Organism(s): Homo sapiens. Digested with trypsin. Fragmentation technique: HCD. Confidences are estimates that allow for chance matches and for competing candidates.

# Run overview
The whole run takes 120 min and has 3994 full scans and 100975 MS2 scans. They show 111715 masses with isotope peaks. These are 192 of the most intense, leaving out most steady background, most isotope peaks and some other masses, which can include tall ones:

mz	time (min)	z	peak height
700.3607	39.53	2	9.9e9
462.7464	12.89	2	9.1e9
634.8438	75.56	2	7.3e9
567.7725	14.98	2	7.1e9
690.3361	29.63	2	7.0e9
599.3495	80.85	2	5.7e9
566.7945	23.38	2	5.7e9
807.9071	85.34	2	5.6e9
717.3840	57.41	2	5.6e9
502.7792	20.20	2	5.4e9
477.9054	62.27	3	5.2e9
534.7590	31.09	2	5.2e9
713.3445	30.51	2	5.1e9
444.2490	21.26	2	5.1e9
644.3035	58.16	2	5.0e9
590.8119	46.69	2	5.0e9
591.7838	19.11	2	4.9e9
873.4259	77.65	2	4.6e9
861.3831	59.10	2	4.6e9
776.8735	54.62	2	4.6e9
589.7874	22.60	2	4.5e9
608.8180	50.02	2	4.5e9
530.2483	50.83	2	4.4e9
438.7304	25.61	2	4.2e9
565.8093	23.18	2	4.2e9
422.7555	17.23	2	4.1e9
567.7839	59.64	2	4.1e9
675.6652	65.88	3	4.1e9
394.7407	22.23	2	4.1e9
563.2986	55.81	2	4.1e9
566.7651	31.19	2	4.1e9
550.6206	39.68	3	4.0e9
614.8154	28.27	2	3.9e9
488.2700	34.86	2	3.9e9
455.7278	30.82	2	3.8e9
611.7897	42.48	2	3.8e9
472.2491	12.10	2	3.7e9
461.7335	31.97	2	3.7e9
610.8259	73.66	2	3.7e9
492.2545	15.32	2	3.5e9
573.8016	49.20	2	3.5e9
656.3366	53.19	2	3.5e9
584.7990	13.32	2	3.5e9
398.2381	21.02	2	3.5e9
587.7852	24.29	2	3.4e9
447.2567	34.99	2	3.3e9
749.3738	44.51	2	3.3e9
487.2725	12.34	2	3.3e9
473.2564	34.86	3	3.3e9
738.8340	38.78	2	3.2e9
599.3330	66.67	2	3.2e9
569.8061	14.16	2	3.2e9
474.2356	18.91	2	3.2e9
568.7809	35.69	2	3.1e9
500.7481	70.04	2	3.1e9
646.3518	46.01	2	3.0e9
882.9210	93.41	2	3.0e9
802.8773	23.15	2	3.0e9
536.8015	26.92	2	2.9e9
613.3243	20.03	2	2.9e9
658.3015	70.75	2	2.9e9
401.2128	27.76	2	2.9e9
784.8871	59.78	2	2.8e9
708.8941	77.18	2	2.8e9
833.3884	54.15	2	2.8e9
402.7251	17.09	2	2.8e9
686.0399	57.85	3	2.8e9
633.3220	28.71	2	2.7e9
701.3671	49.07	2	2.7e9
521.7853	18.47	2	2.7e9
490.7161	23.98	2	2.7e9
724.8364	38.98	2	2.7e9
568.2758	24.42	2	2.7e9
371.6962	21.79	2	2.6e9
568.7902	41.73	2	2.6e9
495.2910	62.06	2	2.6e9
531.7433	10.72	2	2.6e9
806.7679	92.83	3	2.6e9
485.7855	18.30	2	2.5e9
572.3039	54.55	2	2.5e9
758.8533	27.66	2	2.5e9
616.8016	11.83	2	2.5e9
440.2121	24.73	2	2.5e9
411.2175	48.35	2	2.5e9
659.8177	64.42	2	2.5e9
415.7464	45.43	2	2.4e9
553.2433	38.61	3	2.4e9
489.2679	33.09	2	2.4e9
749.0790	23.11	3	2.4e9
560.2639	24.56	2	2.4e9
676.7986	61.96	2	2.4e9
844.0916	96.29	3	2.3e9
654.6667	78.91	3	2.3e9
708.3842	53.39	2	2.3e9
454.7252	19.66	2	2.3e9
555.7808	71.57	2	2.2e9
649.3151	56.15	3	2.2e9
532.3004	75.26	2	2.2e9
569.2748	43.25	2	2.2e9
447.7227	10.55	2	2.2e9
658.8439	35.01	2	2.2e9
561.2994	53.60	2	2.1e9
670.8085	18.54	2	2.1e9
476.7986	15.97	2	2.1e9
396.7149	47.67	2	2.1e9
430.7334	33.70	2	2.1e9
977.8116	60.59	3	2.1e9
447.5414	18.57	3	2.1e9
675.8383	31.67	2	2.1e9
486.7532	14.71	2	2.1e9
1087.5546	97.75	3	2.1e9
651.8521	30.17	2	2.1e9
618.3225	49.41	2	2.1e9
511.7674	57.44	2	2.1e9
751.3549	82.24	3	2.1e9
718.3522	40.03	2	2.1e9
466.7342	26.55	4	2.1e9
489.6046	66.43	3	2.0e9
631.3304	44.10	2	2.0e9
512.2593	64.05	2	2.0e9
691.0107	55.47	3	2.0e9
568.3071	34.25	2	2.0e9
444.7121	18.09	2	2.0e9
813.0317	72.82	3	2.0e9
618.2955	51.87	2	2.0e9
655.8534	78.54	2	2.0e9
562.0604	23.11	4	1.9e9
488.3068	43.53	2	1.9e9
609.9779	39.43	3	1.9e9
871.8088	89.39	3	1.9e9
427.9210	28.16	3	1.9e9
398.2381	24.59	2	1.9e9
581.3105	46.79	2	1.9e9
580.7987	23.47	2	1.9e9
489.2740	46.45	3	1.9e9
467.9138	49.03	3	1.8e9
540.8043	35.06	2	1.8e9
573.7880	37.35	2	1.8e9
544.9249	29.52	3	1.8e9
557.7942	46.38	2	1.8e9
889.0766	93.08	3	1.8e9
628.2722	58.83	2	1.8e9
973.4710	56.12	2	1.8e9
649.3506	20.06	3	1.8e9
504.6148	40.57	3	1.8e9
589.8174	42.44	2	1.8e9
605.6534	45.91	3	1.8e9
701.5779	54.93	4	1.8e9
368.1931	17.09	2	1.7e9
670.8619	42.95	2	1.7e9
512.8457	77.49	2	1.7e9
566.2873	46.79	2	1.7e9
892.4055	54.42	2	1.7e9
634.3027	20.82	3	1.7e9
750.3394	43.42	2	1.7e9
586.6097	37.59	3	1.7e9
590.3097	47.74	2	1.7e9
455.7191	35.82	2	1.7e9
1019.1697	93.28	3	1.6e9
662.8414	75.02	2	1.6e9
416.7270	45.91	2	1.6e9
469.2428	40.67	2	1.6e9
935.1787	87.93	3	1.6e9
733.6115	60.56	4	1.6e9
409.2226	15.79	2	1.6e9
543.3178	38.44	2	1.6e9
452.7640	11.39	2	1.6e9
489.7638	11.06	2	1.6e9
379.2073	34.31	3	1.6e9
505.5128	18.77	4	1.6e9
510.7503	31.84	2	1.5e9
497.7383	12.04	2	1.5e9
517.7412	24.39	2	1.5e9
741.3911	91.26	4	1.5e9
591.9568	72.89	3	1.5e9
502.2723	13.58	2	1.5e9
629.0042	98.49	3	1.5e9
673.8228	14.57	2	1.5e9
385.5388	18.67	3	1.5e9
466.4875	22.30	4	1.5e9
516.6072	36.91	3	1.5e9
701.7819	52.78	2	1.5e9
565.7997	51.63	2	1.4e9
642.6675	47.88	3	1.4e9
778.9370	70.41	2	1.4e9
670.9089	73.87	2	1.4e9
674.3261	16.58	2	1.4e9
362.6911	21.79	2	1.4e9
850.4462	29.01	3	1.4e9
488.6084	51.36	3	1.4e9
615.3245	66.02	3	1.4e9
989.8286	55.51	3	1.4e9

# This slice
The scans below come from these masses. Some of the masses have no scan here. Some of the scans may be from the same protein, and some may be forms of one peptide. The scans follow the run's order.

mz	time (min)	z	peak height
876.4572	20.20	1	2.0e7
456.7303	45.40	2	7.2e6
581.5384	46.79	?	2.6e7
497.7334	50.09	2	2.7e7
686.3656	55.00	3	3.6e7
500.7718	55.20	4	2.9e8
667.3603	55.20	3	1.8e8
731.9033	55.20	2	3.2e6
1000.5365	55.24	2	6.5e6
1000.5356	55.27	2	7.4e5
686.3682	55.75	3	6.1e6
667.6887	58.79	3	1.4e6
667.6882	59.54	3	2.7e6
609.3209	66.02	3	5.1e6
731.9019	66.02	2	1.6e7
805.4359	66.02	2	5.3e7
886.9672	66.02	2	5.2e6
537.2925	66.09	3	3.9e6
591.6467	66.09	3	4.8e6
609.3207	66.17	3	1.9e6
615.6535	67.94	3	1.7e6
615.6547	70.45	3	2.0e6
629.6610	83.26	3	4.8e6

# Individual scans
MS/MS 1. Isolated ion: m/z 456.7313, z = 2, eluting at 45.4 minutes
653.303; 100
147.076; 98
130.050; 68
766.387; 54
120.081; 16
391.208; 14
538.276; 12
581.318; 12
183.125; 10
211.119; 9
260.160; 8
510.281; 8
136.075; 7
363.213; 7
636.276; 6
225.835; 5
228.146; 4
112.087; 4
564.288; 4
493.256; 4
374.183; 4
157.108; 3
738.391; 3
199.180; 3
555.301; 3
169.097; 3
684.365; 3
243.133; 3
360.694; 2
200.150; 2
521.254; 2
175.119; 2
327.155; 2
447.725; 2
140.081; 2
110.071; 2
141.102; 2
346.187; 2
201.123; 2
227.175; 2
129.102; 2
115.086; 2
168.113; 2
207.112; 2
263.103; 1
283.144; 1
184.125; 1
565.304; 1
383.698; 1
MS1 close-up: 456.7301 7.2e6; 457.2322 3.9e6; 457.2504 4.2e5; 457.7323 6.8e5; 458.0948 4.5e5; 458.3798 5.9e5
Best candidate: RAYFDLQ [95%]
Fragment assignments: y1 at 147.076; y2 at 260.160; b2 at 228.146; b3 at 391.208; b4 at 538.276; b5 at 653.303; b5^2+ at 327.155; b6 at 766.387; b6^2+ at 383.698; y1-17 at 130.050; y2-17 at 243.133; b2-17 at 211.119; b3-17 at 374.183; b4-17 at 521.254; b5-17 at 636.276; a2 at 200.150; a3 at 363.213; a4 at 510.281; a6 at 738.391; parent-18^2+ at 447.725; internal FD at 263.103; Imm-R-17 at 112.087; Imm-F at 120.081; Imm-Y at 136.075

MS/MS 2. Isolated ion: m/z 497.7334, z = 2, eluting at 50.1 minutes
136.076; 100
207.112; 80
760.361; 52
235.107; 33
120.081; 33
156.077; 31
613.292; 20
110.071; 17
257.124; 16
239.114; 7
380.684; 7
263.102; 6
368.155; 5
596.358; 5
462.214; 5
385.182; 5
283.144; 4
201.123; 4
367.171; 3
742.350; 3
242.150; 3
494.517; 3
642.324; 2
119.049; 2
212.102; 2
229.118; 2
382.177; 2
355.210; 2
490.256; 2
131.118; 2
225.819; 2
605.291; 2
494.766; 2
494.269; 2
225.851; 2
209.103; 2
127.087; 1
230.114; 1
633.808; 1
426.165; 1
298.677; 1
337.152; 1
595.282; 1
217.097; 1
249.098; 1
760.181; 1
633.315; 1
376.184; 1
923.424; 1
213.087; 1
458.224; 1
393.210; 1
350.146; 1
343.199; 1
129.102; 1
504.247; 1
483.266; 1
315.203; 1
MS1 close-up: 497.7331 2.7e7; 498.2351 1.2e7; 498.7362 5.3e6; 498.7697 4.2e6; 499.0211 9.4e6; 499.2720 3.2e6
Best candidate: AYFDLQTH [99%]
Fragment assignments: y1 at 156.077; y2 at 257.124; y3 at 385.182; y5 at 613.292; y6 at 760.361; y6^2+ at 380.684; y7 at 923.424; y7^2+ at 462.214; b2 at 235.107; b3 at 382.177; y2-18 at 239.114; y3-18 at 367.171; y3-17 at 368.155; y5-18 at 595.282; y6-18 at 742.350; b2-18 at 217.097; a2 at 207.112; internal DL-28 at 201.123; internal QT-18 at 212.102; internal DL at 229.118; internal QT at 230.114; internal LQ at 242.150; internal FD at 263.102; internal LQT at 343.199; internal FDL at 376.184; internal YFD at 426.165; internal DLQT at 458.224; internal FDLQ at 504.247; Imm-H at 110.071; Imm-F at 120.081; Imm-Y at 136.076

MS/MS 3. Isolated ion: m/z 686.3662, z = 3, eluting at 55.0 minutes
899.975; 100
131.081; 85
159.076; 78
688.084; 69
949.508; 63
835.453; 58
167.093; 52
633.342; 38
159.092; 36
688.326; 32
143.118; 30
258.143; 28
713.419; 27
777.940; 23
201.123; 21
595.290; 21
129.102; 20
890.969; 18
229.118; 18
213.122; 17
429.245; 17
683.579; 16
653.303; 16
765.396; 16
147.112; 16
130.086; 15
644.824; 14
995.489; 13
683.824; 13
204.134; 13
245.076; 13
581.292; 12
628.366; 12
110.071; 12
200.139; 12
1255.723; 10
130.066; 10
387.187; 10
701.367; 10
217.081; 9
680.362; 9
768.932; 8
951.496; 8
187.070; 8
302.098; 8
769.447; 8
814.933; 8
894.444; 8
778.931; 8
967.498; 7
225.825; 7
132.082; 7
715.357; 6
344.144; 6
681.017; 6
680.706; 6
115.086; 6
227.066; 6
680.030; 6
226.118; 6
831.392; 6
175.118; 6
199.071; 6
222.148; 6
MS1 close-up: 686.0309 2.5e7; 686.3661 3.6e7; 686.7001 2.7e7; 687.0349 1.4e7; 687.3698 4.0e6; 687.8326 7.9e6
Best candidate: RAYFDLQTH[Carbamidomethyl]VIQVPQGK [90%]
Fragment assignments: y1 at 147.112; y2 at 204.134; y4 at 429.245; b5 at 653.303; b7 at 894.444; b8 at 995.489; b9^2+ at 595.290; b10^2+ at 644.824; b11^2+ at 701.367; b12^2+ at 765.396; b13^2+ at 814.933; y1-18 at 129.102; y1-17 at 130.086; a8 at 967.498; parent-18^3+ at 680.362; Imm-H at 110.071

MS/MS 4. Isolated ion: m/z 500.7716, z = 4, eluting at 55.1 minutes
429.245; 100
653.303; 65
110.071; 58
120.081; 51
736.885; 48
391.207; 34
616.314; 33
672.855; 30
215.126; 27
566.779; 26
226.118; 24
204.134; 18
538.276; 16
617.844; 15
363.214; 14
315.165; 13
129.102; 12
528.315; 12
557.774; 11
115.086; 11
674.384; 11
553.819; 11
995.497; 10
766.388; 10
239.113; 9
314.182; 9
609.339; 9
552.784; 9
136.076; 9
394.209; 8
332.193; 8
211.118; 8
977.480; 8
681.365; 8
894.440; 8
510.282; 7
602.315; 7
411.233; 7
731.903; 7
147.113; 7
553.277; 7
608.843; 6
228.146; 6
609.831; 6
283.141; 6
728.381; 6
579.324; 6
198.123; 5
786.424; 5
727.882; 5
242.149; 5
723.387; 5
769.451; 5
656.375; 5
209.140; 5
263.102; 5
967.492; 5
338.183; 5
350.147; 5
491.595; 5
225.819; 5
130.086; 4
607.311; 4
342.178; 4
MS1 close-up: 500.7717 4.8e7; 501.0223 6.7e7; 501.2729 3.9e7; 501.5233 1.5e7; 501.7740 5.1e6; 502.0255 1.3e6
Against scan 3, the neutral mass is about 57.02 Da lighter. Shared peaks include that scan's b5, b7, b8, y1, y2 and y4. Moved by the same mass, divided by the ion's charge: scan 3's b9^2+ to 566.779, b10^2+ to 616.314, b11^2+ to 672.855, b12^2+ to 736.885, b13^2+ to 786.424.
Best candidate: RAYFDLQTHVIQVPQGK [99%]
Fragment assignments: y1 at 147.113; y2 at 204.134; y3 at 332.193; y4 at 429.245; y4^2+ at 215.126; y5 at 528.315; y6 at 656.375; y7 at 769.451; y10^2+ at 553.819; y11^2+ at 617.844; y12^2+ at 674.384; y13^2+ at 731.903; b2 at 228.146; b3 at 391.207; b4 at 538.276; b5 at 653.303; b6 at 766.388; b7 at 894.440; b8 at 995.497; b9^2+ at 566.779; b10^2+ at 616.314; b11^2+ at 672.855; b12^2+ at 736.885; b12^3+ at 491.595; b13^2+ at 786.424; y1-18 at 129.102; y1-17 at 130.086; y3-18 at 314.182; y3-17 at 315.165; y4-18 at 411.233; y11-18^2+ at 608.843; y11-17^2+ at 609.339; y13-17^2+ at 723.387; b2-17 at 211.118; b8-18 at 977.480; b9-18^2+ at 557.774; b10-18^2+ at 607.311; b12-18^2+ at 727.882; a3 at 363.214; a4 at 510.282; a8 at 967.492; internal PQ-28 at 198.123; internal PQ at 226.118; internal TH at 239.113; internal LQ at 242.149; internal FD at 263.102; internal PQG at 283.141; internal THV at 338.183; Imm-H at 110.071; Imm-F at 120.081; Imm-Y at 136.076; b12-18^2+ M+1 at 728.381

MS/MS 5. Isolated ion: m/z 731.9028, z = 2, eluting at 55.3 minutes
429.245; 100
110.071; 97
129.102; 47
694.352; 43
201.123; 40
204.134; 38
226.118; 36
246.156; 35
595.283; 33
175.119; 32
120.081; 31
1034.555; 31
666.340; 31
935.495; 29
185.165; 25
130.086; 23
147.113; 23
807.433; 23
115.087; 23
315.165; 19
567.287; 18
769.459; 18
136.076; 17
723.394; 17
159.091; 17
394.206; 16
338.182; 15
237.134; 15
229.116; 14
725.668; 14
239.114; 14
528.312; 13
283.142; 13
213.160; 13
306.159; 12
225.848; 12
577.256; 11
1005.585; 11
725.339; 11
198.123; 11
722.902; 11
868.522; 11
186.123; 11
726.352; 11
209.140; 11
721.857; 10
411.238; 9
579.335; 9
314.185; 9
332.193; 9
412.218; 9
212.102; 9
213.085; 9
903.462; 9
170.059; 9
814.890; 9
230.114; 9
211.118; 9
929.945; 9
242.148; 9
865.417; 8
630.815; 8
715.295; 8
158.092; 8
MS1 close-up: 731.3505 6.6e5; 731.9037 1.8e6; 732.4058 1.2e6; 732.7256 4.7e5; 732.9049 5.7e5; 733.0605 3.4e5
Compared with scan 4, the neutral mass is about 537.27 Da lighter. The two peak together, so the shorter may have broken off the longer in the ion source. Recurring here: that scan's y1, y2, y3, y4, y5 and y7. Moved by the same mass: that scan's b6 to 229.116 (b2 here).
Best candidate: DLQTHVIQVPQGK [99%]
Fragment assignments: y1 at 147.113; y2 at 204.134; y3 at 332.193; y4 at 429.245; y5 at 528.312; y7 at 769.459; y8 at 868.522; y9 at 1005.585; b2 at 229.116; b5 at 595.283; b6 at 694.352; b7 at 807.433; b8 at 935.495; b9 at 1034.555; y1-18 at 129.102; y1-17 at 130.086; y2-18 at 186.123; y3-18 at 314.185; y3-17 at 315.165; y4-17 at 412.218; a2 at 201.123; a5 at 567.287; parent-18^2+ at 722.902; parent-17^2+ at 723.394; internal VI-28 at 185.165; internal PQ-28 at 198.123; internal HV-28 at 209.140; internal TH-28 at 211.118; internal QT-18 at 212.102; internal VI at 213.160; internal PQ at 226.118; internal QT at 230.114; internal HV at 237.134; internal TH at 239.114; internal LQ at 242.148; internal PQG at 283.142; internal THV at 338.182; Imm-H at 110.071

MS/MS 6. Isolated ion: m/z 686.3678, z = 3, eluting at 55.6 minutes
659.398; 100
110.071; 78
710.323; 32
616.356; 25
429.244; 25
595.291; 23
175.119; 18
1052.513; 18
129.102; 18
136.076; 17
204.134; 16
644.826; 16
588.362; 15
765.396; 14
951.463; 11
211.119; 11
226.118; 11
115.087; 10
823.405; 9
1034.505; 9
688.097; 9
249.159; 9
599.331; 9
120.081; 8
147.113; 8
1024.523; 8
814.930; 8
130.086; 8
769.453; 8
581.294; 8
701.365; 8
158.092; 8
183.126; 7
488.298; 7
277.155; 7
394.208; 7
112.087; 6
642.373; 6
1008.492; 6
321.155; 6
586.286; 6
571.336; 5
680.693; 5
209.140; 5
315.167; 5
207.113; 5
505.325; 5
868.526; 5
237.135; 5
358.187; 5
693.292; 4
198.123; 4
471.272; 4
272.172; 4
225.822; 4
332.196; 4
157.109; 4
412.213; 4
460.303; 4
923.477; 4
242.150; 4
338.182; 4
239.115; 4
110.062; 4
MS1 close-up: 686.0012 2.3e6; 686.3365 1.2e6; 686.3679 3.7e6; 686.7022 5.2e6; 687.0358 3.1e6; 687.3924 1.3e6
Same precursor as scan 3. A modification may sit on another residue here, which would move the fragments between the two sites. Shared peaks include that scan's b9^2+, b10^2+, b11^2+, b12^2+, b13^2+, y1, y2 and y4.
Best candidate: RAYFD[Carbamidomethyl]LQTHVIQVPQGK [60%]; alternatively [Carbamidomethyl]-RAYFDLQTHVIQVPQGK [5%]
Positional isomers that this scan does not fully resolve.
Fragment assignments (first sequence): y1 at 147.113; y2 at 204.134; y3 at 332.196; y4 at 429.244; y7 at 769.453; y8 at 868.526; b5 at 710.323; b6 at 823.405; b6^2+ at 412.213; b7 at 951.463; b8 at 1052.513; b9^2+ at 595.291; b10^2+ at 644.826; b11^2+ at 701.365; b12^2+ at 765.396; b13^2+ at 814.930; y1-18 at 129.102; y1-17 at 130.086; y3-17 at 315.167; b2-17 at 211.119; b5-17 at 693.292; b8-18 at 1034.505; b9-18^2+ at 586.286; a7 at 923.477; a8 at 1024.523; parent-17^3+ at 680.693; internal PQ-28 at 198.123; internal HV-28 at 209.140; internal PQ at 226.118; internal HV at 237.135; internal TH at 239.115; internal LQ at 242.150; internal THV at 338.182; Imm-H at 110.071; Imm-R-17 at 112.087; Imm-F at 120.081; Imm-Y at 136.076

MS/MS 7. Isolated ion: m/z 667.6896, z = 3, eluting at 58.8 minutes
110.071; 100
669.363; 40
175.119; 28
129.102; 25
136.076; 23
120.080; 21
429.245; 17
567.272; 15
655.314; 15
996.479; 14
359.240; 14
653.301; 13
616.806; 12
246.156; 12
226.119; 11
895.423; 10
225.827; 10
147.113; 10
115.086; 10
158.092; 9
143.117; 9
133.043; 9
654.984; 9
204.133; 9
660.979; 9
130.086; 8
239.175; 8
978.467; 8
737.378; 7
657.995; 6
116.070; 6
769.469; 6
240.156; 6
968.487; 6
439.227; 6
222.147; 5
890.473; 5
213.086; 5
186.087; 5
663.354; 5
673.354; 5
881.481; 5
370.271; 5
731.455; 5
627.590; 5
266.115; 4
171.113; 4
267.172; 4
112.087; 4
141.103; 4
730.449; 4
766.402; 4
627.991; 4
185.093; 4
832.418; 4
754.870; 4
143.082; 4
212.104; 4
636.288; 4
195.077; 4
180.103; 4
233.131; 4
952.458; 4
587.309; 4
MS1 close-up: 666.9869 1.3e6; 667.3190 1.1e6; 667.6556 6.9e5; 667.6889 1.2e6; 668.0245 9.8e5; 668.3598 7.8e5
Against scan 4, the neutral mass is about 0.99 Da heavier. Shared peaks include that scan's b5, y1, y2 and y4. Moved by the same mass, divided by the ion's charge: scan 4's b7 to 895.423, b8 to 996.479, b9^2+ to 567.272, b10^2+ to 616.806, b11^2+ to 673.354.
Best candidate: RAYFDLQ[Deamidated]THVIQVPQGK [98%]
Fragment assignments: y1 at 147.113; y2 at 204.133; y4 at 429.245; b5 at 653.301; b7 at 895.423; b8 at 996.479; b9^2+ at 567.272; b10^2+ at 616.806; b11^2+ at 673.354; b12^2+ at 737.378; y1-18 at 129.102; y1-17 at 130.086; b8-18 at 978.467; b15-18^2+ at 890.473; a8 at 968.487; internal QG-28 at 158.092; internal QG at 186.087; internal PQ at 226.119; Imm-H at 110.071; Imm-R-17 at 112.087; Imm-F at 120.080; Imm-Y at 136.076

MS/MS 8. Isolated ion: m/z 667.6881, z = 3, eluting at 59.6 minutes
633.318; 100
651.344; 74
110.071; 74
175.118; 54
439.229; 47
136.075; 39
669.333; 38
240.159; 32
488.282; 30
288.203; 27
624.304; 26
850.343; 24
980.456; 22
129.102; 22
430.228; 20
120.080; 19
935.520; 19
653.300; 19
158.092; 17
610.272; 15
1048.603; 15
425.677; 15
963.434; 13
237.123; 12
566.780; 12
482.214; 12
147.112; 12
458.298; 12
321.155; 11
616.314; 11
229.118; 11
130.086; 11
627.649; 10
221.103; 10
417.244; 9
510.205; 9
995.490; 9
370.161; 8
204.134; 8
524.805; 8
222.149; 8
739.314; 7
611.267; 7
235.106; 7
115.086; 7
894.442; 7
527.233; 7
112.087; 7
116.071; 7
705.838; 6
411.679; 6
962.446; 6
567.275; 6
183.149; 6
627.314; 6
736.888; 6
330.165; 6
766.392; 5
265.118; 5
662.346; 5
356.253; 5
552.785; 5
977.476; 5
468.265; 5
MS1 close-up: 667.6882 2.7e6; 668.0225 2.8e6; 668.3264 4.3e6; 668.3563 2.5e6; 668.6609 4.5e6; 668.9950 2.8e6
Same precursor as scan 7. A modification may sit on another residue here, which would move the fragments between the two sites. Shared peaks include scan 7's b5, y1 and y2.
Best candidate: RAYFDLQTHVIQVPQ[Deamidated]GK [95%]
Fragment assignments: y1 at 147.112; y2 at 204.134; y4 at 430.228; b5 at 653.300; b6 at 766.392; b7 at 894.442; b8 at 995.490; b9^2+ at 566.780; b10^2+ at 616.314; b12^2+ at 736.888; y1-18 at 129.102; y1-17 at 130.086; b8-18 at 977.476; Imm-H at 110.071; Imm-R-17 at 112.087; Imm-F at 120.080; Imm-Y at 136.075

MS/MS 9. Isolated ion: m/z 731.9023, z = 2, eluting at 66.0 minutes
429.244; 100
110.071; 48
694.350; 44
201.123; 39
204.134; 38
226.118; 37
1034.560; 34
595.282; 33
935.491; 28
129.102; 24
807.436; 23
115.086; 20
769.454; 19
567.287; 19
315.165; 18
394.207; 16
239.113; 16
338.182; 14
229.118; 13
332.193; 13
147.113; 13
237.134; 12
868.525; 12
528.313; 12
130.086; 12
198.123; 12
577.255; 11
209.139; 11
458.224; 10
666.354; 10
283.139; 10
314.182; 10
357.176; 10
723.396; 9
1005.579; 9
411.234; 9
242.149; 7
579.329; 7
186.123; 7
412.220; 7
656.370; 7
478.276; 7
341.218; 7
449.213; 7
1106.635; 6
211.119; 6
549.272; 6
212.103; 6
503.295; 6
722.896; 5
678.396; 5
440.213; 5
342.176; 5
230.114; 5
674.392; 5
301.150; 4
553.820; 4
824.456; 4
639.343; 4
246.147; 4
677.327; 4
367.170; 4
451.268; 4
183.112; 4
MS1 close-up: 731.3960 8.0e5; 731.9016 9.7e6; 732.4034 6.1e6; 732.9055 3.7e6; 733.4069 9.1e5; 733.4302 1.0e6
The same precursor as scan 5, but 11 min later. Recurring here: that scan's y1, y2, y3, y4, y5, y7, y8 and y9.
Best candidate: DLQTHVIQVPQGK [99%]
Fragment assignments: y1 at 147.113; y2 at 204.134; y3 at 332.193; y4 at 429.244; y5 at 528.313; y6 at 656.370; y7 at 769.454; y8 at 868.525; y9 at 1005.579; y9^2+ at 503.295; y10 at 1106.635; y10^2+ at 553.820; y12^2+ at 674.392; b2 at 229.118; b3 at 357.176; b4 at 458.224; b5 at 595.282; b6 at 694.350; b7 at 807.436; b8 at 935.491; b9 at 1034.560; y1-18 at 129.102; y1-17 at 130.086; y2-18 at 186.123; y3-18 at 314.182; y3-17 at 315.165; y4-18 at 411.234; y4-17 at 412.220; y6-17 at 639.343; b4-18 at 440.213; b6-17 at 677.327; a2 at 201.123; a5 at 567.287; a6 at 666.354; parent-18^2+ at 722.896; parent-17^2+ at 723.396; internal PQ-28 at 198.123; internal HV-28 at 209.139; internal TH-28 at 211.119; internal QT-18 at 212.103; internal PQ at 226.118; internal QT at 230.114; internal HV at 237.134; internal TH at 239.113; internal LQ at 242.149; internal PQG at 283.139; internal THV at 338.182; internal VIQ at 341.218; internal QTH at 367.170; internal THVI at 451.268; internal HVIQ at 478.276; Imm-H at 110.071

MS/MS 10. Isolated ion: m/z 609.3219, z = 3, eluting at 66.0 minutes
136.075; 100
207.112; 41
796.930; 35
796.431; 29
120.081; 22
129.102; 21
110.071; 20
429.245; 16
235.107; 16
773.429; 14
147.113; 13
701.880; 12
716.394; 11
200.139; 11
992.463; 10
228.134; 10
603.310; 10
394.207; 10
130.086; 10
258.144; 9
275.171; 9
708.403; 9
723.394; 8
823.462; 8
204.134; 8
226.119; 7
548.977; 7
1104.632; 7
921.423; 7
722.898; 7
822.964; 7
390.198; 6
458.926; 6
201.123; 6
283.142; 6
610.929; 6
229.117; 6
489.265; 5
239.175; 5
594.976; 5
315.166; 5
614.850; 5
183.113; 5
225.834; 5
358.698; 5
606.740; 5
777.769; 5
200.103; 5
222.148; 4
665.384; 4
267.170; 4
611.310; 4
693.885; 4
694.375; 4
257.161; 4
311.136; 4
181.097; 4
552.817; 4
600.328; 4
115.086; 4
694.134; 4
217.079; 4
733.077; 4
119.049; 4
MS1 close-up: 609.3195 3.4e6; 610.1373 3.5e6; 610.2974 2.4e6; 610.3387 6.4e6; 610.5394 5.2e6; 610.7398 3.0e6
Best candidate: AYFDLQT[Dehydrated]HVIQVPQGK [30%]
Fragment assignments: y1 at 147.113; y2 at 204.134; y4 at 429.245; y12^2+ at 665.384; y13^2+ at 722.898; y14^2+ at 796.431; b2 at 235.107; y1-18 at 129.102; y1-17 at 130.086; y3-17 at 315.166; y11-17^2+ at 600.328; a2 at 207.112; internal QV-28 at 200.139; internal DL-28 at 201.123; internal PQ at 226.119; internal QV at 228.134; internal DL at 229.117; internal PQG at 283.142; internal YF at 311.136; Imm-H at 110.071; Imm-F at 120.081; Imm-Y at 136.075; y13^2+ M+1 at 723.394; y14^2+ M+1 at 796.930

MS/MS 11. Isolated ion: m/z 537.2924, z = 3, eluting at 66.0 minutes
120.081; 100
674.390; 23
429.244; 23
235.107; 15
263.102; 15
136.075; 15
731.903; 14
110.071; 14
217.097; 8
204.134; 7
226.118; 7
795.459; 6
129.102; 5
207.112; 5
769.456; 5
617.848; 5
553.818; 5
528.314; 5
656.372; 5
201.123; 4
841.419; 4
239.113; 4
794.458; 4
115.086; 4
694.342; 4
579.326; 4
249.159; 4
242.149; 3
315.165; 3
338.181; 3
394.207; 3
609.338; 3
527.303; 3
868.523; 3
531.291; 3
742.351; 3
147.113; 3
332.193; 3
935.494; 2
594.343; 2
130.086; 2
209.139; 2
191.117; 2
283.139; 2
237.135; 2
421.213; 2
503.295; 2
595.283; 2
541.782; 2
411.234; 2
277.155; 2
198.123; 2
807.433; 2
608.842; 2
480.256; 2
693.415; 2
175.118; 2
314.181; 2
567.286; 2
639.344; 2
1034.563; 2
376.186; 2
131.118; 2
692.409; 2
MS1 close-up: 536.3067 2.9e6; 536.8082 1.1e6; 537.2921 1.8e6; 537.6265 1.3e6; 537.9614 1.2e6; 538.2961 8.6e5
Relative to scan 5, this peptide measures about 147.06 Da heavier. The peaks in common include that scan's y1, y2, y3, y4, y5, y7 and y8. Moved by the same mass: scan 5's b2 to 376.186 (b3 here), b5 to 742.351 (b6 here), b6 to 841.419 (b7 here).
Best candidate: FDLQTHVIQVPQGK [99%]
Fragment assignments: y1 at 147.113; y2 at 204.134; y3 at 332.193; y4 at 429.244; y5 at 528.314; y6 at 656.372; y7 at 769.456; y8 at 868.523; y9^2+ at 503.295; y10^2+ at 553.818; y11^2+ at 617.848; y12^2+ at 674.390; y13^2+ at 731.903; b2 at 263.102; b3 at 376.186; b6 at 742.351; b7 at 841.419; b7^2+ at 421.213; b9^2+ at 541.782; y1-18 at 129.102; y1-17 at 130.086; y3-18 at 314.181; y3-17 at 315.165; y4-18 at 411.234; y6-17 at 639.344; y11-18^2+ at 608.842; y11-17^2+ at 609.338; a2 at 235.107; parent-18^3+ at 531.291; internal PQ-28 at 198.123; internal HV-28 at 209.139; internal PQ at 226.118; internal HV at 237.135; internal TH at 239.113; internal LQ at 242.149; internal PQG at 283.139; internal THV at 338.181; internal LQTH at 480.256; Imm-H at 110.071; Imm-F at 120.081

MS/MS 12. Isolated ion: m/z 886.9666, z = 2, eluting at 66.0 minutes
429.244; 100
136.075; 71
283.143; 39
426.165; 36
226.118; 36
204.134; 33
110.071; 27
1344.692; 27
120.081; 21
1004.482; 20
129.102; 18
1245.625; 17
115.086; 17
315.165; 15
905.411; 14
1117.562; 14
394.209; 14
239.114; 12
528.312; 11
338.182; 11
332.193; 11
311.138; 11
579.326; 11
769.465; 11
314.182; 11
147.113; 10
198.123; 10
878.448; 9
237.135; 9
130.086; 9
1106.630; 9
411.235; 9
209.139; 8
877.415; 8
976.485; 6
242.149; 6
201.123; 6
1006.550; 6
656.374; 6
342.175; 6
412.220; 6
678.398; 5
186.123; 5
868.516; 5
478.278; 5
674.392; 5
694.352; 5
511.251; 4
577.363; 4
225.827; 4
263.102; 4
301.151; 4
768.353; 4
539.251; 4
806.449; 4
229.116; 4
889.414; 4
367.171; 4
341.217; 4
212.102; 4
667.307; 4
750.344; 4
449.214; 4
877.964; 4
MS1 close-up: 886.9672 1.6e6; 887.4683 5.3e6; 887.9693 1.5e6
Against scan 11, the neutral mass is about 163.06 Da heavier. Shared peaks include scan 11's y1, y2, y3, y4, y5, y6, y8 and y12^2+. Shifted by that mass: that scan's b2 to 426.165 (b3 here), b3 to 539.251 (b4 here), b6 to 905.411 (b7 here), b7 to 1004.482 (b8 here).
Best candidate: YFDLQTHVIQVPQGK [99%]
Fragment assignments: y1 at 147.113; y2 at 204.134; y3 at 332.193; y4 at 429.244; y5 at 528.312; y6 at 656.374; y8 at 868.516; y10 at 1106.630; y12^2+ at 674.392; b2 at 311.138; b3 at 426.165; b4 at 539.251; b5 at 667.307; b6 at 768.353; b7 at 905.411; b8 at 1004.482; b9 at 1117.562; b10 at 1245.625; b11 at 1344.692; y1-18 at 129.102; y1-17 at 130.086; y2-18 at 186.123; y3-18 at 314.182; y3-17 at 315.165; y4-18 at 411.235; y4-17 at 412.220; b6-18 at 750.344; a2 at 283.143; a4 at 511.251; a7 at 877.415; a8 at 976.485; parent-18^2+ at 877.964; parent-17^2+ at 878.448; internal PQ-28 at 198.123; internal DL-28 at 201.123; internal HV-28 at 209.139; internal PQ at 226.118; internal DL at 229.116; internal HV at 237.135; internal TH at 239.114; internal LQ at 242.149; internal FD at 263.102; internal THV at 338.182; internal VIQ at 341.217; internal QTH at 367.171; internal HVIQ at 478.278; Imm-H at 110.071; Imm-F at 120.081; Imm-Y at 136.075

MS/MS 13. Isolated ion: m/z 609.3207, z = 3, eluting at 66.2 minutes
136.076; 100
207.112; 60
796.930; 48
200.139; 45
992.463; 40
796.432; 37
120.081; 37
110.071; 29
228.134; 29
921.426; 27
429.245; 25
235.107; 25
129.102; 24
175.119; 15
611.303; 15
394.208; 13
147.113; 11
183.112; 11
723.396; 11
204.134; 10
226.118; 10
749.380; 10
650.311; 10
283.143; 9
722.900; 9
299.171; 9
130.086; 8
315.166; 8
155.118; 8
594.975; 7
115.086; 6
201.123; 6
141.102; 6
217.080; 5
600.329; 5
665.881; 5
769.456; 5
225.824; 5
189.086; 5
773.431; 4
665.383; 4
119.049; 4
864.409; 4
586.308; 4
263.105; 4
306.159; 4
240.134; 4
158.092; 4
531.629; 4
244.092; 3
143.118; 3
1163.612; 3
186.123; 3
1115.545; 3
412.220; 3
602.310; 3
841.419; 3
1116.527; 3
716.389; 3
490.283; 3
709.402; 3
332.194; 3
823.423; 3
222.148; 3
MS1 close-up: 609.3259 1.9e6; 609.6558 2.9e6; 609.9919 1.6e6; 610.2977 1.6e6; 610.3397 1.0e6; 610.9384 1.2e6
Against scan 12, this peptide measures about 53.02 Da heavier. Shared peaks include that scan's y1, y2, y3 and y4.
Best candidate: AYFDLQT[Dehydrated]HVIQVPQGK [75%]; alternatively AYFD[Dehydrated]LQTHVIQVPQGK [5%]
Positional isomers that this scan does not fully resolve.
Fragment assignments (first sequence): y1 at 147.113; y2 at 204.134; y3 at 332.194; y4 at 429.245; y7 at 769.456; y12^2+ at 665.383; y13^2+ at 722.900; y14^2+ at 796.432; b2 at 235.107; y1-18 at 129.102; y1-17 at 130.086; y2-18 at 186.123; y3-17 at 315.166; y4-17 at 412.220; y11-17^2+ at 600.329; a2 at 207.112; internal QV-28 at 200.139; internal PQ at 226.118; internal QV at 228.134; internal FD at 263.105; Imm-H at 110.071; Imm-F at 120.081; Imm-Y at 136.076; y12^2+ M+1 at 665.881; y13^2+ M+1 at 723.396; y14^2+ M+1 at 796.930

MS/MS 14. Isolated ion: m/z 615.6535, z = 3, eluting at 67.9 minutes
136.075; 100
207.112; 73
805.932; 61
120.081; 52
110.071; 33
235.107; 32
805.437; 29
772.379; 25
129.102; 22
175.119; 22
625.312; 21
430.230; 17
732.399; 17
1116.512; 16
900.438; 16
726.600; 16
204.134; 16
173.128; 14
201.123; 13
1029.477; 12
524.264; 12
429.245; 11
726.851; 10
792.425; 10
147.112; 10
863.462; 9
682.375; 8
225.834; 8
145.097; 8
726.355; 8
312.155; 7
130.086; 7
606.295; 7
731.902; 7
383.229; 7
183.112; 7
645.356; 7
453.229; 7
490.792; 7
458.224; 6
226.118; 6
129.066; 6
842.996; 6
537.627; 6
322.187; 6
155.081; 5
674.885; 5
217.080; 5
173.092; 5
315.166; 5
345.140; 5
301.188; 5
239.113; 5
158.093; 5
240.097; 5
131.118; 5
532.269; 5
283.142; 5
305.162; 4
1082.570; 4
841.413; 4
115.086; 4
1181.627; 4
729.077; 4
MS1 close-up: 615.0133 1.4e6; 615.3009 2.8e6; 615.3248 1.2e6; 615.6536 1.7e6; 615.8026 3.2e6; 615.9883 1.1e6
Against scan 8, the neutral mass is about 156.10 Da lighter. Shared peaks include that scan's y1, y2 and y4.
Best candidate: AYFDLQTHVIQVPQ[Deamidated]GK [50%]; alternatively AYFDLQTHVIQ[Deamidated]VPQGK [15%]; alternatively AYFDLQ[Deamidated]THVIQVPQGK [10%]
Positional isomers that this scan does not fully resolve.
Fragment assignments (first sequence): y1 at 147.112; y2 at 204.134; y4 at 430.230; y12^2+ at 674.885; y13^2+ at 732.399; y14^2+ at 805.932; y14^3+ at 537.627; b2 at 235.107; y1-18 at 129.102; y1-17 at 130.086; y3-18 at 315.166; b15-17^2+ at 841.413; a2 at 207.112; internal TH at 239.113; internal DLQT at 458.224; Imm-H at 110.071; Imm-F at 120.081; Imm-Y at 136.075

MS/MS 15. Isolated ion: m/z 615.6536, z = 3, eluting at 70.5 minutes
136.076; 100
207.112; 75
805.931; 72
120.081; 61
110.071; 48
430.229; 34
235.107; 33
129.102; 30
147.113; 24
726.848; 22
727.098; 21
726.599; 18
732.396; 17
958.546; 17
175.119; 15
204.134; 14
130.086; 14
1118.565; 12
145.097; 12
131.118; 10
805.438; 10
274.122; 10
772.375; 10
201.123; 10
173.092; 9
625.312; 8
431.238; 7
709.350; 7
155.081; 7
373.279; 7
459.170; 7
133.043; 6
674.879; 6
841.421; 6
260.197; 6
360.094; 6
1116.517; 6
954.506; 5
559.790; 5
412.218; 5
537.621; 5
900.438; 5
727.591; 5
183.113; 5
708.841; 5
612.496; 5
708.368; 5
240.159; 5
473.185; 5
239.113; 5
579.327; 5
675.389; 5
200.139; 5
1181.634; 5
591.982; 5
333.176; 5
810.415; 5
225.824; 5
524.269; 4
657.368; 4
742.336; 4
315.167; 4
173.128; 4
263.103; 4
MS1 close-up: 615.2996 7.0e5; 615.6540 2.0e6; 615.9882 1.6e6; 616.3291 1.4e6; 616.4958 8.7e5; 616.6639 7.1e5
Relative to scan 8, this peptide measures about 156.10 Da lighter. Recurring here: scan 8's y1, y2 and y4.
Best candidate: AYFDLQTHVIQVPQ[Deamidated]GK [99%]
Fragment assignments: y1 at 147.113; y2 at 204.134; y3 at 333.176; y4 at 430.229; y12^2+ at 674.879; y13^2+ at 732.396; y14^2+ at 805.931; y14^3+ at 537.621; b2 at 235.107; b12^2+ at 708.368; y1-18 at 129.102; y1-17 at 130.086; y3-18 at 315.167; y4-18 at 412.218; b15-17^2+ at 841.421; a2 at 207.112; internal TH at 239.113; internal FD at 263.103; Imm-H at 110.071; Imm-F at 120.081; Imm-Y at 136.076

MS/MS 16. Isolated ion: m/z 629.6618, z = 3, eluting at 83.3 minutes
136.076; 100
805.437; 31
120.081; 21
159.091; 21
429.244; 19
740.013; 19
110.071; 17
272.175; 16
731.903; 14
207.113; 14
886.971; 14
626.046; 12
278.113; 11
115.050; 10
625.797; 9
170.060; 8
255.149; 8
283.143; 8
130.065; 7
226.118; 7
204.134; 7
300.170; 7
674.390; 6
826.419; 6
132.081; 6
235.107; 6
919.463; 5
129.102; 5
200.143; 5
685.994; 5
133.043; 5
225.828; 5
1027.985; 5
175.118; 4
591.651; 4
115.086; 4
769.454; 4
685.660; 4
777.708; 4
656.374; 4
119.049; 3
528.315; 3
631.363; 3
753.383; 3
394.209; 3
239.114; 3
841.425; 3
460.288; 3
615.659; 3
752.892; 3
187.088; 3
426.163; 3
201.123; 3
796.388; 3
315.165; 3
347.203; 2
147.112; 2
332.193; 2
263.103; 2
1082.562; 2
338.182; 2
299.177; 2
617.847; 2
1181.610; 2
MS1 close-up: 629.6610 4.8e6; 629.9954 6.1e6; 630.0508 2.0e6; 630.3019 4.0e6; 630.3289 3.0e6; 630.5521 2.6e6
Against scan 4, this peptide measures about 113.09 Da lighter. Recurring here: that scan's y3, y4, y5, y6, y7, y11^2+, y12^2+ and y13^2+. Moved by the same mass: that scan's b2 to 115.050 (b1 here), b3 to 278.113 (b2 here).
Best candidate: [Carbamyl]-AYFDLQTHVIQVPQGK [90%]
Fragment assignments: y1 at 147.112; y2 at 204.134; y3 at 332.193; y4 at 429.244; y5 at 528.315; y6 at 656.374; y7 at 769.454; y11^2+ at 617.847; y12^2+ at 674.390; y13^2+ at 731.903; y14^2+ at 805.437; y15^2+ at 886.971; y15^3+ at 591.651; b1 at 115.050; b2 at 278.113; y1-18 at 129.102; y3-17 at 315.165; internal PQ at 226.118; internal FD-28 at 235.107; internal TH at 239.114; internal FD at 263.103; internal THV at 338.182; internal YFD at 426.163; Imm-H at 110.071; Imm-F at 120.081; Imm-Y at 136.076

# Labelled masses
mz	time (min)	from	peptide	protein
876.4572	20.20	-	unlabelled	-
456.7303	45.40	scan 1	RAYFDLQ	PHF10
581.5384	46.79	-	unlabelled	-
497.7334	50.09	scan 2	AYFDLQTH	PHF10
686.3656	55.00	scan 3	RAYFDLQTH[Carbamidomethyl]VIQVPQGK	PHF10
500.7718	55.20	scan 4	RAYFDLQTHVIQVPQGK	PHF10
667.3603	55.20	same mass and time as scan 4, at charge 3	RAYFDLQTHVIQVPQGK	PHF10
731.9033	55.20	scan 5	DLQTHVIQVPQGK	PHF10
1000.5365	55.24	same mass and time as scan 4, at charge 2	RAYFDLQTHVIQVPQGK	PHF10
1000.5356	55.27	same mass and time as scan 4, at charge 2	RAYFDLQTHVIQVPQGK	PHF10
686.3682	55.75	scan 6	RAYFD[Carbamidomethyl]LQTHVIQVPQGK (uncertain)	PHF10, if the peptide is right
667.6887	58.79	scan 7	RAYFDLQ[Deamidated]THVIQVPQGK	PHF10
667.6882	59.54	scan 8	RAYFDLQTHVIQVPQ[Deamidated]GK	PHF10
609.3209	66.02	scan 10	AYFDLQT[Dehydrated]HVIQVPQGK (only a guess)	PHF10, if the peptide is right
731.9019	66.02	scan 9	DLQTHVIQVPQGK	PHF10
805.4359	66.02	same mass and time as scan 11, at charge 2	FDLQTHVIQVPQGK	PHF10
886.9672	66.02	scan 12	YFDLQTHVIQVPQGK	PHF10
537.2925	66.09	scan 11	FDLQTHVIQVPQGK	PHF10
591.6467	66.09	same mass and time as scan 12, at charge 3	YFDLQTHVIQVPQGK	PHF10
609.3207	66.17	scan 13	AYFDLQT[Dehydrated]HVIQVPQGK (site uncertain)	PHF10
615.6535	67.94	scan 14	AYFDLQTHVIQVPQ[Deamidated]GK (uncertain)	PHF10, if the peptide is right
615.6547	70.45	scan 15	AYFDLQTHVIQVPQ[Deamidated]GK	PHF10
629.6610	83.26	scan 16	[Carbamyl]-AYFDLQTHVIQVPQGK	PHF10

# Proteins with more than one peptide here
- Scans 1, 2, 3, 4, 5, 7, 8, 9, 11, 12, 13, 15 and 16: 7 peptides of PHD finger protein 10 (PHF10, Q8WUB8). These scans cover residues 223-239 of its 498 residues. Scans 6, 10 and 14 may belong here too.